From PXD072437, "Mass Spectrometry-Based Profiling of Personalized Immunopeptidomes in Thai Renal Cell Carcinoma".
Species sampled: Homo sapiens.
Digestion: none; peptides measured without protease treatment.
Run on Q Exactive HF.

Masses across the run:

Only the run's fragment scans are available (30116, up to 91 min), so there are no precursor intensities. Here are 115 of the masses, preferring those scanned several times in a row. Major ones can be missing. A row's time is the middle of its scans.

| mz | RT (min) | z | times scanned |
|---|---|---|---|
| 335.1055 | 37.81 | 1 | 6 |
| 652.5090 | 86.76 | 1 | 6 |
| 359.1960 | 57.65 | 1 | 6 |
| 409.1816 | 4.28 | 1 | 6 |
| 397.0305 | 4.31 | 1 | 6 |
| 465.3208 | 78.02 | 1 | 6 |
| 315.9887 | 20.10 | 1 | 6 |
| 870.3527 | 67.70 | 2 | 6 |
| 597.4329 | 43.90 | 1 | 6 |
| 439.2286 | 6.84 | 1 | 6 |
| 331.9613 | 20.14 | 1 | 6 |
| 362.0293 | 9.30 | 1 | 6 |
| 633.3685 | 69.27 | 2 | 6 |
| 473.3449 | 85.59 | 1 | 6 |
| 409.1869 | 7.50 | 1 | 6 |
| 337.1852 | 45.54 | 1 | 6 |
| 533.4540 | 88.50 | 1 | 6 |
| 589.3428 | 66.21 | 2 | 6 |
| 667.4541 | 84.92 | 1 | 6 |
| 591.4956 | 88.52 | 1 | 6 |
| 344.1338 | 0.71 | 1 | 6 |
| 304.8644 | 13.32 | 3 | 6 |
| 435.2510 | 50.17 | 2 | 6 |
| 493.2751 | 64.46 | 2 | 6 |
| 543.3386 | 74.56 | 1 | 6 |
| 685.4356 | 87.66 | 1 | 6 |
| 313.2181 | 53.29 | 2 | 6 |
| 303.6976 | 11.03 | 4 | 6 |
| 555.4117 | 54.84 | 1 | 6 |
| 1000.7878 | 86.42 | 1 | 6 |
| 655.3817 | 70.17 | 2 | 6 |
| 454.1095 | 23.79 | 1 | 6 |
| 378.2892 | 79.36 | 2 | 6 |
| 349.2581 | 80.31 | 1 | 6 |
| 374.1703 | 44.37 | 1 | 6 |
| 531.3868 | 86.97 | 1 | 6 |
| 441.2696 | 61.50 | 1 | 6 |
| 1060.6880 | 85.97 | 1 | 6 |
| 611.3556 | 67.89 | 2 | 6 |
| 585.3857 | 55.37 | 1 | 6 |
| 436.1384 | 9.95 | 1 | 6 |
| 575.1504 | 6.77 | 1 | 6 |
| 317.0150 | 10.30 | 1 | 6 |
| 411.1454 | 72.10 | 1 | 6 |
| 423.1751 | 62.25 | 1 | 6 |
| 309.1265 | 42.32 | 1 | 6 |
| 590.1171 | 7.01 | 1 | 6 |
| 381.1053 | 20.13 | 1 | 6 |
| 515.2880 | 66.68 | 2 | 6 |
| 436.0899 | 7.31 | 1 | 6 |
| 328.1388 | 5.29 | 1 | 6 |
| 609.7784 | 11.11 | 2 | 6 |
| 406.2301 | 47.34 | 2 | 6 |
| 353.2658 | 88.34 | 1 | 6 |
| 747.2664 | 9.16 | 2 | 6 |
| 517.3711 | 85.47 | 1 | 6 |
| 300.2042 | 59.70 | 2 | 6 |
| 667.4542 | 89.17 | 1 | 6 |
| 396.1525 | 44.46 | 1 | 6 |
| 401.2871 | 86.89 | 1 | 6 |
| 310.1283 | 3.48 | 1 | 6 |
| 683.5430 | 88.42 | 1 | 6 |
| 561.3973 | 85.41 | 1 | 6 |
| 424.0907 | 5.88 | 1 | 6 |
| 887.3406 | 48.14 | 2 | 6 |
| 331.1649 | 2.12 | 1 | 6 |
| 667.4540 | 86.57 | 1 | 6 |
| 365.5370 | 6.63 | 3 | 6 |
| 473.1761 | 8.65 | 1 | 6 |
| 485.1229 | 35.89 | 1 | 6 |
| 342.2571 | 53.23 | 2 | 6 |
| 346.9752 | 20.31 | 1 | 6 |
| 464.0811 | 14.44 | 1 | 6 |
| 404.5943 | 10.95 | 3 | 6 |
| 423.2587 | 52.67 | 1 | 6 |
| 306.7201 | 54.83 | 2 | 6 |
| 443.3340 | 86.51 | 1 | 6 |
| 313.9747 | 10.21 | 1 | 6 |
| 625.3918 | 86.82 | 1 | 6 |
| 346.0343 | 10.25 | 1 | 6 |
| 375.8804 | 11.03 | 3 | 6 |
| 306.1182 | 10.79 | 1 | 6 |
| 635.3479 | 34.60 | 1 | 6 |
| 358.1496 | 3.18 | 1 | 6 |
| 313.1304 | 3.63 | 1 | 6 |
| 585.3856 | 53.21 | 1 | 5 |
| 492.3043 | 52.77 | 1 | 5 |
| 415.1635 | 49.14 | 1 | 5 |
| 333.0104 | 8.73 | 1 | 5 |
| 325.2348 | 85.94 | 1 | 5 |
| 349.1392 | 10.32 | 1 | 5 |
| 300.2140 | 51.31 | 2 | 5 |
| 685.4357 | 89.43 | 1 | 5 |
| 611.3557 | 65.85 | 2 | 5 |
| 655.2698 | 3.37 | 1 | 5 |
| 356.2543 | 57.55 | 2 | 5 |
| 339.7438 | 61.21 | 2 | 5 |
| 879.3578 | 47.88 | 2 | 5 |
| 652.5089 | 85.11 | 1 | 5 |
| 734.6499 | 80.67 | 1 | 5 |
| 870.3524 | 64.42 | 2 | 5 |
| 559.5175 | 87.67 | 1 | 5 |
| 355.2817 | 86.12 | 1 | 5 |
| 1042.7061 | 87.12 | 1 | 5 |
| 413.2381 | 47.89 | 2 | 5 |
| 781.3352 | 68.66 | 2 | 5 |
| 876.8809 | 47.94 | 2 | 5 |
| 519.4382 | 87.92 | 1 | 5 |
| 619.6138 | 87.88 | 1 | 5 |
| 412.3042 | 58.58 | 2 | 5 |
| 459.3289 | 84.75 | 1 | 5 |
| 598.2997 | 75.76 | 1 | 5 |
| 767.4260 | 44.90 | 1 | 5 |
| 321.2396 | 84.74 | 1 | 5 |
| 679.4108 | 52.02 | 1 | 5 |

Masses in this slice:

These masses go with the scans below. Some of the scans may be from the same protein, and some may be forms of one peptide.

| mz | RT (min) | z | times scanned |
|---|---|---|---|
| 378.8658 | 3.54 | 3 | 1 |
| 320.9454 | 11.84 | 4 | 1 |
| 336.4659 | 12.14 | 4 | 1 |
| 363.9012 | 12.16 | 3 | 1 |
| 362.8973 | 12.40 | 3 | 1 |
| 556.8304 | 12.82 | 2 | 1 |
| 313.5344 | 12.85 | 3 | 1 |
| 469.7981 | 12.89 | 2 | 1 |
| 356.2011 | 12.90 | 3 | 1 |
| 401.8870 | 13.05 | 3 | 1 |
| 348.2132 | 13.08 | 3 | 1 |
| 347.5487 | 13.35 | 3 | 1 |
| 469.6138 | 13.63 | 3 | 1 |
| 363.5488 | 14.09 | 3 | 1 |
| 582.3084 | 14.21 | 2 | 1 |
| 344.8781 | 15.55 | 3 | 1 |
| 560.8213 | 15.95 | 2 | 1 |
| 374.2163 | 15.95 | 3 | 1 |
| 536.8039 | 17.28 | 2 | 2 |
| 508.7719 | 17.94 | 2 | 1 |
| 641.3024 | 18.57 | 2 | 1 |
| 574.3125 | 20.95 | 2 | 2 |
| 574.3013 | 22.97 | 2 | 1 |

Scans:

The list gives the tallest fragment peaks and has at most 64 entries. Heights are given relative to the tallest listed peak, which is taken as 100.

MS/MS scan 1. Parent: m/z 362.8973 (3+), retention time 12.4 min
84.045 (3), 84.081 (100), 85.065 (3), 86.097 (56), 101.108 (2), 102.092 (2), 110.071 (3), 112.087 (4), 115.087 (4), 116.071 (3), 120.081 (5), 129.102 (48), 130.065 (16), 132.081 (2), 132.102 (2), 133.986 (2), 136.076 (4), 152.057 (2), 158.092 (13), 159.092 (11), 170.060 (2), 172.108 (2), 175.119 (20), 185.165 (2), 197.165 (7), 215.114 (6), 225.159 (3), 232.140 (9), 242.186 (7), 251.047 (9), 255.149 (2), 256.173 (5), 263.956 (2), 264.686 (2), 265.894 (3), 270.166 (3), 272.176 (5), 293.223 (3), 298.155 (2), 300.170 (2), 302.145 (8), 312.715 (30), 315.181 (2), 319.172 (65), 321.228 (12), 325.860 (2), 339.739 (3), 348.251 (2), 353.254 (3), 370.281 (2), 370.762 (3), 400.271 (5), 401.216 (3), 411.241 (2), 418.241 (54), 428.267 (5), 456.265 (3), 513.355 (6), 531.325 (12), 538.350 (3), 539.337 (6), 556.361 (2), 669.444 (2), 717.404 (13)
Leading candidate: KLKWIVSGR
Est. probability: 99%
Protein: Cyclin-G1 (CCNG1, P51959)
Explained peaks: {"imm. K-17": 84.081, "imm. L/I": 86.097, "a(1)": 101.108, "imm. R-17": 112.087, "y(1)-17": 158.092, "imm. W": 159.092, "y(1)": 175.119, "y(2)-17": 215.114, "b(2)-17": 225.159, "y(2)": 232.140, "b(2)": 242.186, "internal WI-28": 272.176, "internal WI": 300.170, "y(3)-17": 302.145, "internal KW": 315.181, "y(3)": 319.172, "b(3)-17": 353.254, "b(3)": 370.281, "y(4)-17": 401.216, "y(4)": 418.241, "internal LKW": 428.267, "y(5)": 531.325, "b(4)-18": 538.350, "b(4)-17": 539.337, "b(4)": 556.361, "b(5)": 669.444, "y(6)": 717.404}

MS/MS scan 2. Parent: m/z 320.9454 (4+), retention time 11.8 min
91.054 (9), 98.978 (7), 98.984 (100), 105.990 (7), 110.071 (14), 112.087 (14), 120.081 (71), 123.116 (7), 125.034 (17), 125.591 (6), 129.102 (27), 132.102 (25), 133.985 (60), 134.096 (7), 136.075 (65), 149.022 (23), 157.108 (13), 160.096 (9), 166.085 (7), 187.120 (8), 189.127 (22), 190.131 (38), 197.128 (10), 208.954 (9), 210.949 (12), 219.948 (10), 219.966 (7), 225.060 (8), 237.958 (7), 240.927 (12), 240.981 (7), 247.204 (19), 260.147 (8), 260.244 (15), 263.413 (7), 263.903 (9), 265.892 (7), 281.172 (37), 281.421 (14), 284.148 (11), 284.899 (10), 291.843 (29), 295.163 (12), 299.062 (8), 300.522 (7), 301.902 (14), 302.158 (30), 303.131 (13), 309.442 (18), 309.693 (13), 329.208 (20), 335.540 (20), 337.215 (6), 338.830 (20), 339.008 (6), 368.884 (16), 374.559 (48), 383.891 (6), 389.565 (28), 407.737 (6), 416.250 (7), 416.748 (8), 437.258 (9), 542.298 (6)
Leading candidate: RRFEKRIYI
Est. probability: 85%
Runners-up: none of these (15%)
Protein: Vacuolar protein sorting-associated protein 4A (VPS4A, Q9UN37) (or a close relative)
Explained peaks: {"imm. R-17": 112.087, "imm. F": 120.081, "y(1)": 132.102, "imm. Y": 136.075, "b(2)^2": 157.108, "b(6)^3": 291.843, "y(2)": 295.163, "b(8)^3": 383.891, "b(6)^2": 437.258}

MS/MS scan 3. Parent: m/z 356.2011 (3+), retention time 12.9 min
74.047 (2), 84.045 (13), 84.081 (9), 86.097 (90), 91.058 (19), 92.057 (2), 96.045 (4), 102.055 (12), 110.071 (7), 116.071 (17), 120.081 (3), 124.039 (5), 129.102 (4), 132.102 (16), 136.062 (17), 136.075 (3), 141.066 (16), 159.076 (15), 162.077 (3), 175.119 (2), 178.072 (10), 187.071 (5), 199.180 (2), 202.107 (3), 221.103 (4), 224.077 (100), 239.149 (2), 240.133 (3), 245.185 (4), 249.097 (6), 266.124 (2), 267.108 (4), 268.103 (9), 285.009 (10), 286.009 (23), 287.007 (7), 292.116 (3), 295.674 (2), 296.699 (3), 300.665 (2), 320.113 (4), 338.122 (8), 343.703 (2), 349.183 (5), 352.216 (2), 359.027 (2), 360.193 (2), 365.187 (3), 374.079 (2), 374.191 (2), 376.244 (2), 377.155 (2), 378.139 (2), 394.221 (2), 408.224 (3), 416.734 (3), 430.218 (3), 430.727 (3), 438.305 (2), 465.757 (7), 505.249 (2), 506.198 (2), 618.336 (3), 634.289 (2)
Leading candidate: GEEHQKILL
Est. probability: 90%
Protein: Leucine-rich repeat serine/threonine-protein kinase 2 (LRRK2, Q5S007)
Explained peaks: {"imm. E-18": 84.045, "imm. K-17": 84.081, "imm. L/I": 86.097, "imm. E": 102.055, "imm. H": 110.071, "y(1)": 132.102, "a(2)": 159.076, "b(2)": 187.071, "y(2)": 245.185, "y(6)^2": 376.244, "internal HQK": 394.221}

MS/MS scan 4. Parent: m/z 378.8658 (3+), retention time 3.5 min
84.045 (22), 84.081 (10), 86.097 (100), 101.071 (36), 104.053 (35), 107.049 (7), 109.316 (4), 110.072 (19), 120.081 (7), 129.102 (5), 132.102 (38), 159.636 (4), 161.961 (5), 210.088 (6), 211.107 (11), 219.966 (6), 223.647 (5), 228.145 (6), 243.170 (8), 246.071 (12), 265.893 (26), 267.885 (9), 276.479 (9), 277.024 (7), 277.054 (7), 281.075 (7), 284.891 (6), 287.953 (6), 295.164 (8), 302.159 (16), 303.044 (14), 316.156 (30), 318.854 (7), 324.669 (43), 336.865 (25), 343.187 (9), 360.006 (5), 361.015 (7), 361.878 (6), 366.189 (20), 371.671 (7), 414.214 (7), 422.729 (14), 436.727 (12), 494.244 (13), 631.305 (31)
Leading candidate: ARHEHQLML
Est. probability: 99%
Protein: Paraspeckle component 1 (PSPC1, Q8WXF1)
Explained peaks: {"imm. E-18": 84.045, "imm. L/I": 86.097, "imm. Q": 101.071, "imm. M": 104.053, "imm. H": 110.072, "y(1)": 132.102, "b(2)": 228.145, "b(5)^2": 316.156, "b(6)-17^2": 371.671, "b(7)^2": 436.727, "b(4)": 494.244, "b(5)": 631.305}

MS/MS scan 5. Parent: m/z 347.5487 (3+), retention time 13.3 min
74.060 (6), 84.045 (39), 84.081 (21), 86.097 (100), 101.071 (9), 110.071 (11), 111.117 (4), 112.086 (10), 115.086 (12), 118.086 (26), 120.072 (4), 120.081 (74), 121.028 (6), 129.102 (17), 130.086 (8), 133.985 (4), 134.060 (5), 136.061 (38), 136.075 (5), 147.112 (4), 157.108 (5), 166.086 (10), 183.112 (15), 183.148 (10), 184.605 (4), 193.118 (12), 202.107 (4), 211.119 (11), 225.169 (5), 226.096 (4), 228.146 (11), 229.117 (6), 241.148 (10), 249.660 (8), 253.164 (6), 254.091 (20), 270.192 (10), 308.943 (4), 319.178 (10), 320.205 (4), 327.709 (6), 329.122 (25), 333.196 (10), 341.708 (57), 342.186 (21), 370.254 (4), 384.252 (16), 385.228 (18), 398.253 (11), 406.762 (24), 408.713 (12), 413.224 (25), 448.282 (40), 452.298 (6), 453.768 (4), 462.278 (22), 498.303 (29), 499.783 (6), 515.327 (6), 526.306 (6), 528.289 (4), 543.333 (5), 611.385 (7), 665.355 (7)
Leading candidate: ARNALRLQV
Est. probability: 99%
Protein: Sialoadhesin (SIGLEC1, Q9BZZ2)
Explained peaks: {"imm. Q-17": 84.045, "imm. L/I": 86.097, "imm. Q": 101.071, "imm. R-17": 112.086, "y(1)": 118.086, "b(2)-17": 211.119, "b(2)": 228.146, "y(2)-17": 229.117, "b(6)-17^2": 333.196, "b(6)^2": 341.708, "b(3)": 342.186, "a(4)": 385.228, "b(7)^2": 398.253, "b(4)": 413.224, "b(8)-17^2": 453.768, "b(8)^2": 462.278, "y(4)-17": 498.303, "y(4)": 515.327, "b(5)": 526.306, "y(5)-17": 611.385}

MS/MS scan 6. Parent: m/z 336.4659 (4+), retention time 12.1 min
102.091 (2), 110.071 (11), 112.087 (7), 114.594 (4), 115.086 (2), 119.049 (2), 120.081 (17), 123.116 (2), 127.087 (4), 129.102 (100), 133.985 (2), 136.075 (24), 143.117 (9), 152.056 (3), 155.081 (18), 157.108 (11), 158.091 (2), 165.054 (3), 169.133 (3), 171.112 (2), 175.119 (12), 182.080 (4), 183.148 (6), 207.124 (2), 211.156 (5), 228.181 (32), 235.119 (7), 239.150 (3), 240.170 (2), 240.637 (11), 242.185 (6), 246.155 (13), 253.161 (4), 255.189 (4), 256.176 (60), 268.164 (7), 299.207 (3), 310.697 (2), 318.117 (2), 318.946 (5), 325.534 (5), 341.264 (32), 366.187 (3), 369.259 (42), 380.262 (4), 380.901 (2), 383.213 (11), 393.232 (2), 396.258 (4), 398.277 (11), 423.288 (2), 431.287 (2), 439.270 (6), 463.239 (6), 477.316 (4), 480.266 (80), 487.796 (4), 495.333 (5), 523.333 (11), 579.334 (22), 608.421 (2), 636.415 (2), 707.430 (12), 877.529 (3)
Leading candidate: RVLPGLKVPHAR
Est. probability: 99%
Protein: Proteasome subunit beta type-10 (PSMB10, P40306)
Explained peaks: {"imm. H": 110.071, "imm. R-17": 112.087, "b(2)-17^2": 120.081, "internal PG-28": 127.087, "internal GL-28": 143.117, "internal PG": 155.081, "y(1)-18": 157.108, "y(1)-17": 158.091, "internal GL": 171.112, "y(1)": 175.119, "internal PH-28": 207.124, "a(2)": 228.181, "internal PH": 235.119, "b(2)-17": 239.150, "y(4)^2": 240.637, "internal LK": 242.185, "y(2)": 246.155, "b(2)": 256.176, "internal LPG": 268.164, "internal GLK": 299.207, "y(9)^3": 325.534, "a(3)": 341.264, "y(3)-17": 366.187, "b(3)": 369.259, "y(3)": 383.213, "internal PGLK": 396.258, "internal GLKV": 398.277, "b(8)-18^2": 423.288, "y(8)^2": 439.270, "y(4)-17": 463.239, "y(4)": 480.266, "y(9)^2": 487.796, "b(5)": 523.333, "y(5)": 579.334, "a(6)": 608.421, "b(6)": 636.415, "y(6)": 707.430, "y(8)": 877.529}

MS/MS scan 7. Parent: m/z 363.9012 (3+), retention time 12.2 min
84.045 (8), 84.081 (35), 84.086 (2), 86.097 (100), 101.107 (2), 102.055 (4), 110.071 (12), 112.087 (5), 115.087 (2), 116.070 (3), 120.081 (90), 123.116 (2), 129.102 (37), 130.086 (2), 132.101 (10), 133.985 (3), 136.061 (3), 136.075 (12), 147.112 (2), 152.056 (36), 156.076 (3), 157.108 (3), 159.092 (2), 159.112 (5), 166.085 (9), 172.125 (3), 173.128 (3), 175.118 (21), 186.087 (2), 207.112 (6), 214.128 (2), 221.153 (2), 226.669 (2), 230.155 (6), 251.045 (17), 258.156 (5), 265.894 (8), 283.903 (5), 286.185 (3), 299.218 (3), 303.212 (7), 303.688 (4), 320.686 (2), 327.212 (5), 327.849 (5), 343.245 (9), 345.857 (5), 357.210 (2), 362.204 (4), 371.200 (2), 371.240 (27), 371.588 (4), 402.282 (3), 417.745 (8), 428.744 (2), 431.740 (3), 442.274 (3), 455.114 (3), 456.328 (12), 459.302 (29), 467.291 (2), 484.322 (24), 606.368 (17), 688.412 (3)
Leading candidate: RTILFGVKR
Est. probability: 95%
Protein: Endoplasmic reticulum transmembrane helix translocase (ATP13A1, Q9HD20)
Explained peaks: {"imm. K-17": 84.081, "imm. L/I": 86.097, "imm. K": 101.107, "imm. R-17": 112.087, "imm. F": 120.081, "y(1)-18": 157.108, "y(1)": 175.118, "y(4)^2": 230.155, "b(2)": 258.156, "y(2)-17": 286.185, "y(2)": 303.212, "y(5)^2": 303.688, "a(3)": 343.245, "b(3)": 371.240, "y(3)": 402.282, "y(4)-17": 442.274, "a(4)": 456.328, "y(4)": 459.302, "y(8)^2": 467.291, "b(4)": 484.322, "y(5)": 606.368, "b(6)": 688.412}

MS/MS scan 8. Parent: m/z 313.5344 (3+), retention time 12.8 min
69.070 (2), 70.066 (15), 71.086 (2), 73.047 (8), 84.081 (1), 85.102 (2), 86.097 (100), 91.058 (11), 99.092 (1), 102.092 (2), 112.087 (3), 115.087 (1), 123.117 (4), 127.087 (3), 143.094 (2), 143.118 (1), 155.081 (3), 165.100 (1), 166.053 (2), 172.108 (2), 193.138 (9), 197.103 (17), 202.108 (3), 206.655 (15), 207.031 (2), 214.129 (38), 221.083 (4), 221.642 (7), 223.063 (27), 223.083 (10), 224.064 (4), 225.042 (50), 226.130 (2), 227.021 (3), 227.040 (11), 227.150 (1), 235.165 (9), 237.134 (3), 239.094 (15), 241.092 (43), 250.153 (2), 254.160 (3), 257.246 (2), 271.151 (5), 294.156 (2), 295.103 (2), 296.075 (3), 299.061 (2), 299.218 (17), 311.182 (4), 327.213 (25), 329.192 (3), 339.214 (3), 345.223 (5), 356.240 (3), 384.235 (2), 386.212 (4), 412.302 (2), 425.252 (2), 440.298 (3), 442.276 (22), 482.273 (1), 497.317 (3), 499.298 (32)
Leading candidate: GRILGPRGL
Est. probability: 99%
Protein: KH domain-containing RNA-binding protein QKI (QKI, Q96PU8)
Explained peaks: {"imm. P": 70.066, "imm. L/I": 86.097, "imm. R-17": 112.087, "internal GP-28": 127.087, "internal GP": 155.081, "b(2)-17": 197.103, "b(2)": 214.129, "y(4)^2": 221.642, "y(5)^2": 250.153, "internal PR": 254.160, "a(3)": 299.218, "internal GPR": 311.182, "b(3)": 327.213, "y(3)": 345.223, "a(4)": 412.302, "y(4)-17": 425.252, "b(4)": 440.298, "y(4)": 442.276, "y(5)-17": 482.273, "b(5)": 497.317, "y(5)": 499.298}

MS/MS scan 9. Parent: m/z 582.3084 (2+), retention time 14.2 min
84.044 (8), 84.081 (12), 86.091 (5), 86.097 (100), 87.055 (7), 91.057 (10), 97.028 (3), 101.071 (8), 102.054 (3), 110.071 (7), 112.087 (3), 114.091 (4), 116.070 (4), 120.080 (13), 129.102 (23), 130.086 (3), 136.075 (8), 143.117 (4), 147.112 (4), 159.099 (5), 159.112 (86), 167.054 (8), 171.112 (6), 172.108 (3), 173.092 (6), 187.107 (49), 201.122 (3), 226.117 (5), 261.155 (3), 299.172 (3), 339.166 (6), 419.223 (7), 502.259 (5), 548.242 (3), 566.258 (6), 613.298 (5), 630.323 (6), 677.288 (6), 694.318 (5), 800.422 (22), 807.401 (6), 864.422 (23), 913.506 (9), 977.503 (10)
Leading candidate: SVIGLQM(ox)GTNK
Est. probability: 99%
Protein: Calponin-3 (CNN3, Q15417)
Explained peaks: {"imm. Q-17": 84.044, "imm. K-17": 84.081, "imm. L/I": 86.097, "imm. N": 87.055, "imm. Q": 101.071, "y(1)-18": 129.102, "y(1)-17": 130.086, "internal IG-28": 143.117, "y(1)": 147.112, "a(2)": 159.112, "internal IG": 171.112, "b(2)": 187.107, "y(2)": 261.155, "internal GLQ": 299.172, "y(4)": 419.223, "y(5)-64": 502.259, "y(5)-18": 548.242, "y(5)": 566.258, "y(6)-64": 630.323, "y(6)-17": 677.288, "y(6)": 694.318, "y(8)-64": 800.422, "y(7)": 807.401, "y(8)": 864.422, "y(9)-64": 913.506, "y(9)": 977.503}

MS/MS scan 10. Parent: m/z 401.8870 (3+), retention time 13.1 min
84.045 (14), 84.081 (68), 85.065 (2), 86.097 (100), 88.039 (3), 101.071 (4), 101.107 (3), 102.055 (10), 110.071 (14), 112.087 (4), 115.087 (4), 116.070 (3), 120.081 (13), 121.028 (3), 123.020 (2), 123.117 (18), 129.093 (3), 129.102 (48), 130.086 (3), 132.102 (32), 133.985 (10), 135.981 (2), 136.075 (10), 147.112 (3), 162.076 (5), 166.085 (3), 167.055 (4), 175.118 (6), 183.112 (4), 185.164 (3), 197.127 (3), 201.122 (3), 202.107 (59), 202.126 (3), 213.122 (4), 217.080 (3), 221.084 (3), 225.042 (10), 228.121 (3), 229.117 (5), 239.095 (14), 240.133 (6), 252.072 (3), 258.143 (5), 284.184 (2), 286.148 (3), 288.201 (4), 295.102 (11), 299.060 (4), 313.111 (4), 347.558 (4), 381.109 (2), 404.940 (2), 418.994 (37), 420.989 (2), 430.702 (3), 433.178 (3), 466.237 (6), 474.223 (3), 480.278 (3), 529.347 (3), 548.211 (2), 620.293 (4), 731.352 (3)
Leading candidate: KESEEKEVLL
Est. probability: 98%
Protein: Serine/threonine-protein phosphatase 4 regulatory subunit 3A (PPP4R3A, Q6IN85)
Explained peaks: {"imm. E-18": 84.045, "imm. K-17": 84.081, "imm. L/I": 86.097, "a(1)": 101.107, "imm. E": 102.055, "y(1)": 132.102, "b(2)-18": 240.133, "b(2)": 258.143, "b(7)^2": 430.702, "b(4)": 474.223, "b(6)": 731.352}

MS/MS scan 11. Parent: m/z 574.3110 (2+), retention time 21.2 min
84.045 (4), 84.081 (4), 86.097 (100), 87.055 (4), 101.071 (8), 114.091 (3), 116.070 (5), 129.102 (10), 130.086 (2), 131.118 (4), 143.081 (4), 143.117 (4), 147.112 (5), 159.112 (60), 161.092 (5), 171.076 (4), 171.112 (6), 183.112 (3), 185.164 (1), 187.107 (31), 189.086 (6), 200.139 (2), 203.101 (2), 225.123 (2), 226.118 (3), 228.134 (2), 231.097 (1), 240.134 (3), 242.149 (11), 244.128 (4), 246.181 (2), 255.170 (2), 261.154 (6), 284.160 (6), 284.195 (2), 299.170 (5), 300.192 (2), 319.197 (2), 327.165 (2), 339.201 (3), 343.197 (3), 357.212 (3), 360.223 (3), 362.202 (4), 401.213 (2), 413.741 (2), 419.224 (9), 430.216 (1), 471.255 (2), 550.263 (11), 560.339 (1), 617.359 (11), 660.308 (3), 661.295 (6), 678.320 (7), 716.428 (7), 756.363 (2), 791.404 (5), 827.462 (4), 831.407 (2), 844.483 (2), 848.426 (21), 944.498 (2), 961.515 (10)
Against scan 9, the neutral mass is about 15.99 Da lighter. The peaks in common include that scan's b(2), y(1), y(2) and y(4). Moved by the same mass: that scan's y(5) to 550.263, y(6) to 678.320, y(7) to 791.404, y(8) to 848.426, y(9) to 961.515.
Leading candidate: SVIGLQMGTNK
Est. probability: 99%
Protein: Calponin-3 (CNN3, Q15417)
Explained peaks: {"imm. Q-17": 84.045, "imm. K-17": 84.081, "imm. L/I": 86.097, "imm. N": 87.055, "imm. Q": 101.071, "y(1)-18": 129.102, "y(1)-17": 130.086, "internal IG-28": 143.117, "y(1)": 147.112, "a(2)": 159.112, "internal IG": 171.112, "b(2)": 187.107, "internal LQ": 242.149, "y(2)-17": 244.128, "y(2)": 261.154, "internal IGL": 284.195, "internal GLQ": 299.170, "b(3)": 300.192, "b(4)-18": 339.201, "b(4)": 357.212, "y(3)": 362.202, "y(4)-18": 401.213, "y(4)": 419.224, "y(5)": 550.263, "y(6)-18": 660.308, "y(6)-17": 661.295, "y(6)": 678.320, "y(7)": 791.404, "y(8)-17": 831.407, "y(8)": 848.426, "y(9)": 961.515}

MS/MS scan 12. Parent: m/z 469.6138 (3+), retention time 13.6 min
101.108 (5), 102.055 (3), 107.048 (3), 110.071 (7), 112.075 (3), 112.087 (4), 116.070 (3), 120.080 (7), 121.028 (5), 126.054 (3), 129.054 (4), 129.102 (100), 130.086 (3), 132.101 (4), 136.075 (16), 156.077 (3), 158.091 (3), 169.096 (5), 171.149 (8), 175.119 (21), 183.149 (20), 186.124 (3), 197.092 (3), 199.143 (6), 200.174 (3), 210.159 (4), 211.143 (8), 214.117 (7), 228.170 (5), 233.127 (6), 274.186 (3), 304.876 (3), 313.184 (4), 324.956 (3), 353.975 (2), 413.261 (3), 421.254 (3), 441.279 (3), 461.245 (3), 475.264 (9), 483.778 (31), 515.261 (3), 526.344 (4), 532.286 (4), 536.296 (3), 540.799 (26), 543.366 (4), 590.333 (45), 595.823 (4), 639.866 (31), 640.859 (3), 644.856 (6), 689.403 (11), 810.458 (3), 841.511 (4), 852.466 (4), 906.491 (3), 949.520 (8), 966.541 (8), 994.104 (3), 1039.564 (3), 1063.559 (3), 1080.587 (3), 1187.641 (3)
Leading candidate: KVVNPYYLRVR
Est. probability: 99%
Protein: 5'-AMP-activated protein kinase catalytic subunit alpha-1 (PRKAA1, Q13131)
Explained peaks: {"a(1)": 101.108, "imm. R-17": 112.087, "imm. Y": 136.075, "y(1)-17": 158.091, "internal VV-28": 171.149, "y(1)": 175.119, "internal VN-28": 186.124, "internal VV": 199.143, "a(2)": 200.174, "b(2)-18": 210.159, "b(2)-17": 211.143, "internal VN": 214.117, "b(2)": 228.170, "y(2)": 274.186, "internal VVN": 313.184, "y(3)-17": 413.261, "b(4)": 441.279, "y(7)-17^2": 475.264, "y(7)^2": 483.778, "y(4)-17": 526.344, "y(8)-17^2": 532.286, "y(8)^2": 540.799, "y(4)": 543.366, "y(9)^2": 590.333, "y(10)^2": 639.866, "y(5)-17": 689.403, "y(6)-17": 852.466, "y(7)-17": 949.520, "y(7)": 966.541, "y(8)-17": 1063.559, "y(8)": 1080.587}

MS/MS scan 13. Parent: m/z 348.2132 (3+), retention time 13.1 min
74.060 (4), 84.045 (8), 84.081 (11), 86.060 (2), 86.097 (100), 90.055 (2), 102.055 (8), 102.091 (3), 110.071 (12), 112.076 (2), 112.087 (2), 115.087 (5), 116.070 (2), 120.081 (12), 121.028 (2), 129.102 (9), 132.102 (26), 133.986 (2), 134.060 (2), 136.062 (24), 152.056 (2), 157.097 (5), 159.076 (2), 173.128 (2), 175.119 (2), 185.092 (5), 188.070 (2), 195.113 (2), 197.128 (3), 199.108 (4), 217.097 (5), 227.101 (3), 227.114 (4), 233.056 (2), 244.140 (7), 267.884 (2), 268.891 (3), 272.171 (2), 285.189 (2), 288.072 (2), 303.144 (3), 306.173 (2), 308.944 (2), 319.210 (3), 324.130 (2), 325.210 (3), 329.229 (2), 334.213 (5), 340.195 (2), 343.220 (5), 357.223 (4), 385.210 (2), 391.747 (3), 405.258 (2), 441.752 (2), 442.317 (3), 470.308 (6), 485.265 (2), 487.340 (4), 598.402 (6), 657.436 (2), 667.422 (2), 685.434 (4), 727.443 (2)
Leading candidate: SRILKSPEI
Est. probability: 99%
Protein: Large ribosomal subunit protein uL4 (RPL4, P36578)
Explained peaks: {"imm. E-18": 84.045, "imm. K-17": 84.081, "imm. L/I": 86.097, "imm. E": 102.055, "imm. R-17": 112.087, "y(1)": 132.102, "internal SP-28": 157.097, "internal SP": 185.092, "internal PE-28": 199.108, "internal PE": 227.101, "b(2)-17": 227.114, "b(2)": 244.140, "a(3)": 329.229, "b(6)-18^2": 334.213, "b(3)-17": 340.195, "b(6)^2": 343.220, "b(3)": 357.223, "b(7)^2": 391.747, "b(4)": 470.308, "b(5)": 598.402, "a(6)": 657.436, "b(6)-18": 667.422, "b(6)": 685.434}

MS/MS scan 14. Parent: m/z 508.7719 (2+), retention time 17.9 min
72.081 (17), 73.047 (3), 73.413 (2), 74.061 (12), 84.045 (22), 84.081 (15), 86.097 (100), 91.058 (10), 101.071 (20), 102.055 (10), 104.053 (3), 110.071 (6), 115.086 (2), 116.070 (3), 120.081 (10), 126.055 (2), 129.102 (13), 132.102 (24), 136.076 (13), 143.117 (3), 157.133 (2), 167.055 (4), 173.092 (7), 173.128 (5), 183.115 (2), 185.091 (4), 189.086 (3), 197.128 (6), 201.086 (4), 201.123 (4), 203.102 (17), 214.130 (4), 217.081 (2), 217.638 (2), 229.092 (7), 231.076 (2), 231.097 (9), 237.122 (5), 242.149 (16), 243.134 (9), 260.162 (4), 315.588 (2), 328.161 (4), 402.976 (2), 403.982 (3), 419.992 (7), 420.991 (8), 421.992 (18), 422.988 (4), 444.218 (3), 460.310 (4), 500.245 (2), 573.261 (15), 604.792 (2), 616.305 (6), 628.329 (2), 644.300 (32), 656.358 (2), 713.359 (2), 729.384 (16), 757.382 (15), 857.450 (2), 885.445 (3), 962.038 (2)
Leading candidate: GRTEEALQL
Est. probability: 99%
Protein: Signal recognition particle subunit SRP72 (SRP72, O76094)
Explained peaks: {"imm. T": 74.061, "imm. E-18": 84.045, "imm. L/I": 86.097, "imm. Q": 101.071, "imm. E": 102.055, "y(1)": 132.102, "b(2)": 214.130, "y(2)-18": 242.149, "y(2)-17": 243.134, "y(2)": 260.162, "b(4)": 444.218, "b(5)": 573.261, "a(6)": 616.305, "b(6)": 644.300, "a(7)": 729.384, "b(7)": 757.382, "a(8)": 857.450, "b(8)": 885.445}

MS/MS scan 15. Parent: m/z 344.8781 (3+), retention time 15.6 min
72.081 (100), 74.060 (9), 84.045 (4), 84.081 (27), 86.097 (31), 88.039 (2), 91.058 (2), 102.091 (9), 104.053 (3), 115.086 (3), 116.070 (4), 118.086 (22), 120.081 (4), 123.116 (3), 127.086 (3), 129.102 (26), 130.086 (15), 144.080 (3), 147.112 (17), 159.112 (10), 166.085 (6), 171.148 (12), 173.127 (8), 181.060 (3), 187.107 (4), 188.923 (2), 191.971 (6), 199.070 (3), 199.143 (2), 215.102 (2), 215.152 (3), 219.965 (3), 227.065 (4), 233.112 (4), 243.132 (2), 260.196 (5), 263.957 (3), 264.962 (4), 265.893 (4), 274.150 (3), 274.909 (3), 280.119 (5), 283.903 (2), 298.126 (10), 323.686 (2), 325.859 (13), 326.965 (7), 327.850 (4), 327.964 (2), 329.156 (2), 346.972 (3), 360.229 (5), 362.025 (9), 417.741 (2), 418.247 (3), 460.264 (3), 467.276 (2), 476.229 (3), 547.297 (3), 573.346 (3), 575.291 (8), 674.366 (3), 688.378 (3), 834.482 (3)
Leading candidate: VVDGRFVLK
Est. probability: 99%
Protein: Retinal guanylyl cyclase 2 (GUCY2F, P51841) (or a close relative)
Explained peaks: {"imm. V": 72.081, "y(1)^2": 74.060, "imm. K-17": 84.081, "imm. L/I": 86.097, "imm. D": 88.039, "imm. F": 120.081, "y(1)-18": 129.102, "y(1)-17": 130.086, "y(1)": 147.112, "a(2)": 171.148, "internal VD-28": 187.107, "b(2)": 199.143, "internal VD": 215.102, "y(2)": 260.196, "internal DGR": 329.156, "y(6)^2": 360.229, "y(7)^2": 417.741, "internal GRFV": 460.264, "y(8)^2": 467.276, "b(6)": 674.366, "y(7)": 834.482}

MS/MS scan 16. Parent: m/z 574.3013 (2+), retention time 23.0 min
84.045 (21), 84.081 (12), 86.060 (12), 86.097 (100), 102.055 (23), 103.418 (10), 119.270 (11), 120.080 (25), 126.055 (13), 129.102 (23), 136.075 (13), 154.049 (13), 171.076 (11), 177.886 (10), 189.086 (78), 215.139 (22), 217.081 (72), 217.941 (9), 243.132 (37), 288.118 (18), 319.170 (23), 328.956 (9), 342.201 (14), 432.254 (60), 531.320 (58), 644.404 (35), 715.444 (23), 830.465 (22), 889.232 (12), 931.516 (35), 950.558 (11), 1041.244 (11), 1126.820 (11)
Leading candidate: SETDALVGSRL
Est. probability: 99%
Protein: Transmembrane protein 179B (TMEM179B, Q7Z7N9)
Explained peaks: {"imm. E-18": 84.045, "imm. L/I": 86.097, "imm. E": 102.055, "a(2)": 189.086, "b(2)": 217.081, "internal TDA": 288.118, "y(4)": 432.254, "y(5)": 531.320, "y(6)": 644.404, "y(7)": 715.444, "y(8)": 830.465, "y(9)": 931.516}

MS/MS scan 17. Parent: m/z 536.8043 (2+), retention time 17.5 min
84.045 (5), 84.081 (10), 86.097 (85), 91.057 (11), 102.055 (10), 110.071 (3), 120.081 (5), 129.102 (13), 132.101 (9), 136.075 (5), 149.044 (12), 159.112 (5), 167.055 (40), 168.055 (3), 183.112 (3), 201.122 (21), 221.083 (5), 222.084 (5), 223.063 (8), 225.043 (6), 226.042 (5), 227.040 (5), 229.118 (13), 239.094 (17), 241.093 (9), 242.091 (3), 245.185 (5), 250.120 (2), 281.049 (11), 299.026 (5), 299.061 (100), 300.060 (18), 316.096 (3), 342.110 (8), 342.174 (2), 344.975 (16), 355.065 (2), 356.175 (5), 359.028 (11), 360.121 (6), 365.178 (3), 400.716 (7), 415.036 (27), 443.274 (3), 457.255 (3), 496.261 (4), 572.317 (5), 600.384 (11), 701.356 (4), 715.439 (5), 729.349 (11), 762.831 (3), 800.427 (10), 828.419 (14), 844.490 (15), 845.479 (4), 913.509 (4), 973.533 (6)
Leading candidate: VEEQRSVIL
Est. probability: 99%
Protein: Oxysterol-binding protein-related protein 11 (OSBPL11, Q9BXB4)
Explained peaks: {"imm. E-18": 84.045, "imm. L/I": 86.097, "imm. E": 102.055, "y(1)": 132.101, "a(2)": 201.122, "b(2)": 229.118, "y(2)": 245.185, "b(6)-18^2": 356.175, "b(6)^2": 365.178, "a(6)": 701.356, "y(6)": 715.439, "b(6)": 729.349, "a(7)": 800.427, "b(7)": 828.419, "y(7)": 844.490, "y(8)": 973.533}

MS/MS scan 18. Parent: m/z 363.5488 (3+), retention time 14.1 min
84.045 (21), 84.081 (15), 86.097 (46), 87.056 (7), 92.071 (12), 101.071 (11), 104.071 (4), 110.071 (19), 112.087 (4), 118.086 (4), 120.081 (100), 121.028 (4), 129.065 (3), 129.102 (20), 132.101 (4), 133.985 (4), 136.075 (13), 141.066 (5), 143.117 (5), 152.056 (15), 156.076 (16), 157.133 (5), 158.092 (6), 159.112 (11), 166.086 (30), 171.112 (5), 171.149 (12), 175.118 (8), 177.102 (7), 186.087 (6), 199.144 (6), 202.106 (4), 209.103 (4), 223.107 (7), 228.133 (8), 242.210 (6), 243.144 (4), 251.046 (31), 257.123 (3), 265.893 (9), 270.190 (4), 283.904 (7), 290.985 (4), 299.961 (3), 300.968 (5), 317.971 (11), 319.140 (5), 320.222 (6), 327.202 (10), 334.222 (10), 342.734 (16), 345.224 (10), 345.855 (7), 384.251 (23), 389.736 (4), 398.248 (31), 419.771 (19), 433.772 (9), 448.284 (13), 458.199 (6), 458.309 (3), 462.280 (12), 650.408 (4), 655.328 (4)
Leading candidate: RRILQQAGF
Est. probability: 95%
Protein: Transforming growth factor-beta receptor-associated protein 1 (TGFBRAP1, Q8WUH2)
Explained peaks: {"imm. Q-17": 84.045, "imm. L/I": 86.097, "imm. Q": 101.071, "imm. R-17": 112.087, "imm. F": 120.081, "y(1)": 166.086, "y(2)": 223.107, "internal QAG": 257.123, "b(4)^2": 270.190, "b(5)^2": 334.222, "b(6)-17^2": 389.736, "b(6)^2": 398.248, "b(7)^2": 433.772, "b(8)^2": 462.280, "b(5)-17": 650.408}

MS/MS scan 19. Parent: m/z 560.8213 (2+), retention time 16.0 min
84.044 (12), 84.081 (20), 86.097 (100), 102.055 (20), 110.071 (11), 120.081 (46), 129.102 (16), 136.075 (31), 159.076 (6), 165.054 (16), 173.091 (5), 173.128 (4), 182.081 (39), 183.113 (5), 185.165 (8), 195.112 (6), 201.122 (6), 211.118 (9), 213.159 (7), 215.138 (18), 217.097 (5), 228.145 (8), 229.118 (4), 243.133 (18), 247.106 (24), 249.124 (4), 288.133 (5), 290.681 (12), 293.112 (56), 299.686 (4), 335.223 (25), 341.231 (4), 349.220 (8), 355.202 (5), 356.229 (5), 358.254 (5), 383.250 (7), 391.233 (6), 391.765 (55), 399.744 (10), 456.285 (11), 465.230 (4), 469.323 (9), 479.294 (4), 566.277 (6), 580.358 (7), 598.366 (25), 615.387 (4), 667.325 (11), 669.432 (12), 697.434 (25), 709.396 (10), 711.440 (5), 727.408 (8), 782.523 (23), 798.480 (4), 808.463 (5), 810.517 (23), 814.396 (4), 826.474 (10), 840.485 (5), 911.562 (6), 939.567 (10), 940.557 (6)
Leading candidate: ARLKEVLEY
Est. probability: 99%
Protein: Farnesyl pyrophosphate synthase (FDPS, P14324)
Explained peaks: {"imm. E-18": 84.044, "imm. K-17": 84.081, "imm. L/I": 86.097, "imm. E": 102.055, "imm. Y": 136.075, "y(1)": 182.081, "internal VL-28": 185.165, "internal EV-28": 201.122, "b(2)-17": 211.118, "internal VL": 213.159, "internal LE-28": 215.138, "b(2)": 228.145, "internal EV": 229.118, "internal LE": 243.133, "b(5)-18^2": 290.681, "y(2)-18": 293.112, "b(5)^2": 299.686, "b(3)": 341.231, "b(6)^2": 349.220, "b(4)": 469.323, "b(5)-18": 580.358, "b(5)": 598.366, "b(6)": 697.434, "a(7)": 782.523, "b(7)": 810.517, "a(8)": 911.562, "b(8)": 939.567}

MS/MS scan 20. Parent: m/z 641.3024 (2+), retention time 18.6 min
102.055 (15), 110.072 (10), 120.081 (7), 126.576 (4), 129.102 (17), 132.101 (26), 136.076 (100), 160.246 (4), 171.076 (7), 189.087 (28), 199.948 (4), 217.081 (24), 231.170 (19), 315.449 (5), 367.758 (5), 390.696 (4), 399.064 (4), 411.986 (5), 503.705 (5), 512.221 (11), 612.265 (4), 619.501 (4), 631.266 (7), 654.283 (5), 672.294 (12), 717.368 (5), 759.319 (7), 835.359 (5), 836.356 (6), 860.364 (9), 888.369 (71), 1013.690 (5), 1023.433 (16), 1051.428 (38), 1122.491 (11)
Leading candidate: SEEERQEYVL
Est. probability: 99%
Protein: Protein-glutamine gamma-glutamyltransferase 2 (TGM2, P21980) (or a close relative)
Explained peaks: {"imm. E": 102.055, "y(1)": 132.101, "imm. Y": 136.076, "a(2)": 189.087, "b(2)": 217.081, "y(2)": 231.170, "b(5)": 631.266, "b(6)": 759.319, "b(7)": 888.369, "a(8)": 1023.433, "b(8)": 1051.428}

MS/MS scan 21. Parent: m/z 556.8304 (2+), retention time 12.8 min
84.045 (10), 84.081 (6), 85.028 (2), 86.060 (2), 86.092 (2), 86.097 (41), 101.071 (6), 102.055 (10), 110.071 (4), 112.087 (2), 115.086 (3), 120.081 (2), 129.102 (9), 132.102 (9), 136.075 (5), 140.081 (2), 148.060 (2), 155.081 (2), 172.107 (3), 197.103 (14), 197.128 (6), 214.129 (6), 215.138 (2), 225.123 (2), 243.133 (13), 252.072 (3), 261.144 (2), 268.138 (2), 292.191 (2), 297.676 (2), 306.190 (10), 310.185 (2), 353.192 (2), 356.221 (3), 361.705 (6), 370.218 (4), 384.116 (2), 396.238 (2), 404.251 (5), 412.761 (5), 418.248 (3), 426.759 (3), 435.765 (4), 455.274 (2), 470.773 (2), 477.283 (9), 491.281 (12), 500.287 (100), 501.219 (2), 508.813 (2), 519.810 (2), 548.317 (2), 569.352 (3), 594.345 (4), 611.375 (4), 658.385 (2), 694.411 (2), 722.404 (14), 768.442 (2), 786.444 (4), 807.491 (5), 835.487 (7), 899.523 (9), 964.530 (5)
Leading candidate: GRIQRQLEI
Est. probability: 99%
Protein: Syntaxin-1A (STX1A, Q16623) (or a close relative)
Explained peaks: {"imm. E-18": 84.045, "imm. L/I": 86.097, "imm. Q": 101.071, "imm. E": 102.055, "imm. R-17": 112.087, "y(1)": 132.102, "b(2)-17": 197.103, "b(2)": 214.129, "y(2)-18": 243.133, "y(2)": 261.144, "b(5)-17^2": 297.676, "b(5)^2": 306.190, "b(3)-17": 310.185, "y(3)-18": 356.221, "b(6)-17^2": 361.705, "b(6)^2": 370.218, "b(7)-17^2": 418.248, "b(7)^2": 426.759, "b(4)": 455.274, "b(8)^2": 491.281, "y(8)-17^2": 519.810, "precursor-17^2": 548.317, "b(5)-17": 594.345, "b(5)": 611.375, "y(5)": 658.385, "b(6)-17": 722.404, "y(6)-18": 768.442, "y(6)": 786.444, "b(7)-17": 835.487, "y(7)": 899.523, "b(8)-17": 964.530}

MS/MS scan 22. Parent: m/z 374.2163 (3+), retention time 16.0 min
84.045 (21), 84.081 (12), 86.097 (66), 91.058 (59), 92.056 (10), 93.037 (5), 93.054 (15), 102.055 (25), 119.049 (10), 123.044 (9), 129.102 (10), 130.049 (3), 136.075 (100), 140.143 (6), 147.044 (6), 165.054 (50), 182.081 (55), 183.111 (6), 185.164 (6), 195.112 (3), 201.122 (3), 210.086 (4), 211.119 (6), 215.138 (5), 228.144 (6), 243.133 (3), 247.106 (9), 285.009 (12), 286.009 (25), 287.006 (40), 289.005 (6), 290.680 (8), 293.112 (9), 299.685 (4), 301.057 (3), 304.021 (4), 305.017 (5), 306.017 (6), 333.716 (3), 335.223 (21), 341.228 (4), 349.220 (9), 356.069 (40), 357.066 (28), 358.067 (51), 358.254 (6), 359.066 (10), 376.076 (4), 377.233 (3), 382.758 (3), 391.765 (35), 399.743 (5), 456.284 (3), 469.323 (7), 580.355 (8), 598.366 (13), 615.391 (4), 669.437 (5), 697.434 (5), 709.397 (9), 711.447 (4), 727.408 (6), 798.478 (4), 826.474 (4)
The same neutral mass as scan 19, at another charge and at about the same time. Recurring here: that scan's b(2), b(3), b(4), b(5), b(5)^2, b(6), b(6)^2 and y(1).
Leading candidate: ARLKEVLEY
Est. probability: 99%
Protein: Farnesyl pyrophosphate synthase (FDPS, P14324)
Explained peaks: {"imm. E-18": 84.045, "imm. K-17": 84.081, "imm. L/I": 86.097, "imm. E": 102.055, "imm. Y": 136.075, "y(1)": 182.081, "b(2)-17": 211.119, "b(2)": 228.144, "b(5)-18^2": 290.680, "y(2)-18": 293.112, "b(5)^2": 299.685, "b(3)": 341.228, "b(6)^2": 349.220, "b(4)": 469.323, "b(5)-18": 580.355, "b(5)": 598.366, "a(6)": 669.437, "b(6)": 697.434}

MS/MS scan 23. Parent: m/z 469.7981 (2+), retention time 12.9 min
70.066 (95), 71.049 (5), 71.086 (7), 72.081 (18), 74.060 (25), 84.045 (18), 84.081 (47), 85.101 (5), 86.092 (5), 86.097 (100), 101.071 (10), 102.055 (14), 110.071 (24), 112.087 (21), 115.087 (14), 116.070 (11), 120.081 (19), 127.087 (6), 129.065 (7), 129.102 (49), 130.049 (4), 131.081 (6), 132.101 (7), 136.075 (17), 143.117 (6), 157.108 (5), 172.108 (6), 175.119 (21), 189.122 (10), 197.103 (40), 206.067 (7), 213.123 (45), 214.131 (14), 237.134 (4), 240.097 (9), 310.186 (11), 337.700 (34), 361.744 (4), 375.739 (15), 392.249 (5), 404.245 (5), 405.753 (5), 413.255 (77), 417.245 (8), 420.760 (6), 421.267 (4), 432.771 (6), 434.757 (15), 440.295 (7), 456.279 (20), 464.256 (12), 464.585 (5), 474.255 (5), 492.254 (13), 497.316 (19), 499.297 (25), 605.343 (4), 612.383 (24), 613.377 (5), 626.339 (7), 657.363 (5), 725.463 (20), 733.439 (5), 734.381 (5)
Same neutral mass as scan 8, in a different charge state and at about the same time. The peaks in common include scan 8's b(2), b(4), b(5) and y(5).
Leading candidate: GRILGPRGL
Est. probability: 99%
Protein: KH domain-containing RNA-binding protein QKI (QKI, Q96PU8)
Explained peaks: {"imm. P": 70.066, "imm. L/I": 86.097, "imm. R-17": 112.087, "y(1)": 132.101, "y(2)": 189.122, "b(2)-17": 197.103, "b(2)": 214.131, "b(3)-17": 310.186, "b(7)^2": 375.739, "b(8)^2": 404.245, "y(8)-17^2": 432.771, "b(4)": 440.295, "b(5)": 497.316, "y(5)": 499.297, "y(6)": 612.383, "y(7)": 725.463, "b(7)-17": 733.439}

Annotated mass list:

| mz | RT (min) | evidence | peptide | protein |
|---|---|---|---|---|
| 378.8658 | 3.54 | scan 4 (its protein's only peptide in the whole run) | ARHEHQLML | PSPC1 (rests on one peptide) |
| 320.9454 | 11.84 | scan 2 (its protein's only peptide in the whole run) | RRFEKRIYI | VPS4A (or a close relative) (rests on one peptide) |
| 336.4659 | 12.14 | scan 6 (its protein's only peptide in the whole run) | RVLPGLKVPHAR | PSMB10 (rests on one peptide) |
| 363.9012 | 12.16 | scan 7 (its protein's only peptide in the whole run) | RTILFGVKR | ATP13A1 (rests on one peptide) |
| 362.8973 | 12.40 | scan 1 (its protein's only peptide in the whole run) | KLKWIVSGR | CCNG1 (rests on one peptide) |
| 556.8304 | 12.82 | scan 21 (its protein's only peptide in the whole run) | GRIQRQLEI | STX1A (or a close relative) (rests on one peptide) |
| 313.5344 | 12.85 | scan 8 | GRILGPRGL | QKI |
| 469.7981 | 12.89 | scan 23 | GRILGPRGL | QKI |
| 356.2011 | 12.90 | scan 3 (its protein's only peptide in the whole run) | GEEHQKILL | LRRK2 (rests on one peptide) |
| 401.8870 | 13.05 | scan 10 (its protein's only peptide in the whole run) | KESEEKEVLL | PPP4R3A (rests on one peptide) |
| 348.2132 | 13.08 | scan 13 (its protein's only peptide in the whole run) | SRILKSPEI | RPL4 (rests on one peptide) |
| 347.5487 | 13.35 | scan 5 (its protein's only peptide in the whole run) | ARNALRLQV | SIGLEC1 (rests on one peptide) |
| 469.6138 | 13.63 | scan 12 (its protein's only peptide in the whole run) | KVVNPYYLRVR | PRKAA1 (rests on one peptide) |
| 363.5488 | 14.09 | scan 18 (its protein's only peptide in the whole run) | RRILQQAGF | TGFBRAP1 (rests on one peptide) |
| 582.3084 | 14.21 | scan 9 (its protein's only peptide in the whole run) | SVIGLQM(ox)GTNK | CNN3 (rests on one peptide) |
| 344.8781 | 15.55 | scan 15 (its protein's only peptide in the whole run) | VVDGRFVLK | GUCY2F (or a close relative) (rests on one peptide) |
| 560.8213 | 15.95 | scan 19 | ARLKEVLEY | FDPS |
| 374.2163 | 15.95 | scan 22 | ARLKEVLEY | FDPS |
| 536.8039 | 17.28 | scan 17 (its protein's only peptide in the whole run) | VEEQRSVIL | OSBPL11 (rests on one peptide) |
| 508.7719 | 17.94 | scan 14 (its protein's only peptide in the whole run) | GRTEEALQL | SRP72 (rests on one peptide) |
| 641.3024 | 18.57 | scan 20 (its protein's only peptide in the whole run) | SEEERQEYVL | TGM2 (or a close relative) (rests on one peptide) |
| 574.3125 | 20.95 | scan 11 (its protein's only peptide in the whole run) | SVIGLQMGTNK | CNN3 (rests on one peptide) |
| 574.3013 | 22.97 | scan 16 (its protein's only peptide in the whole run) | SETDALVGSRL | TMEM179B (rests on one peptide) |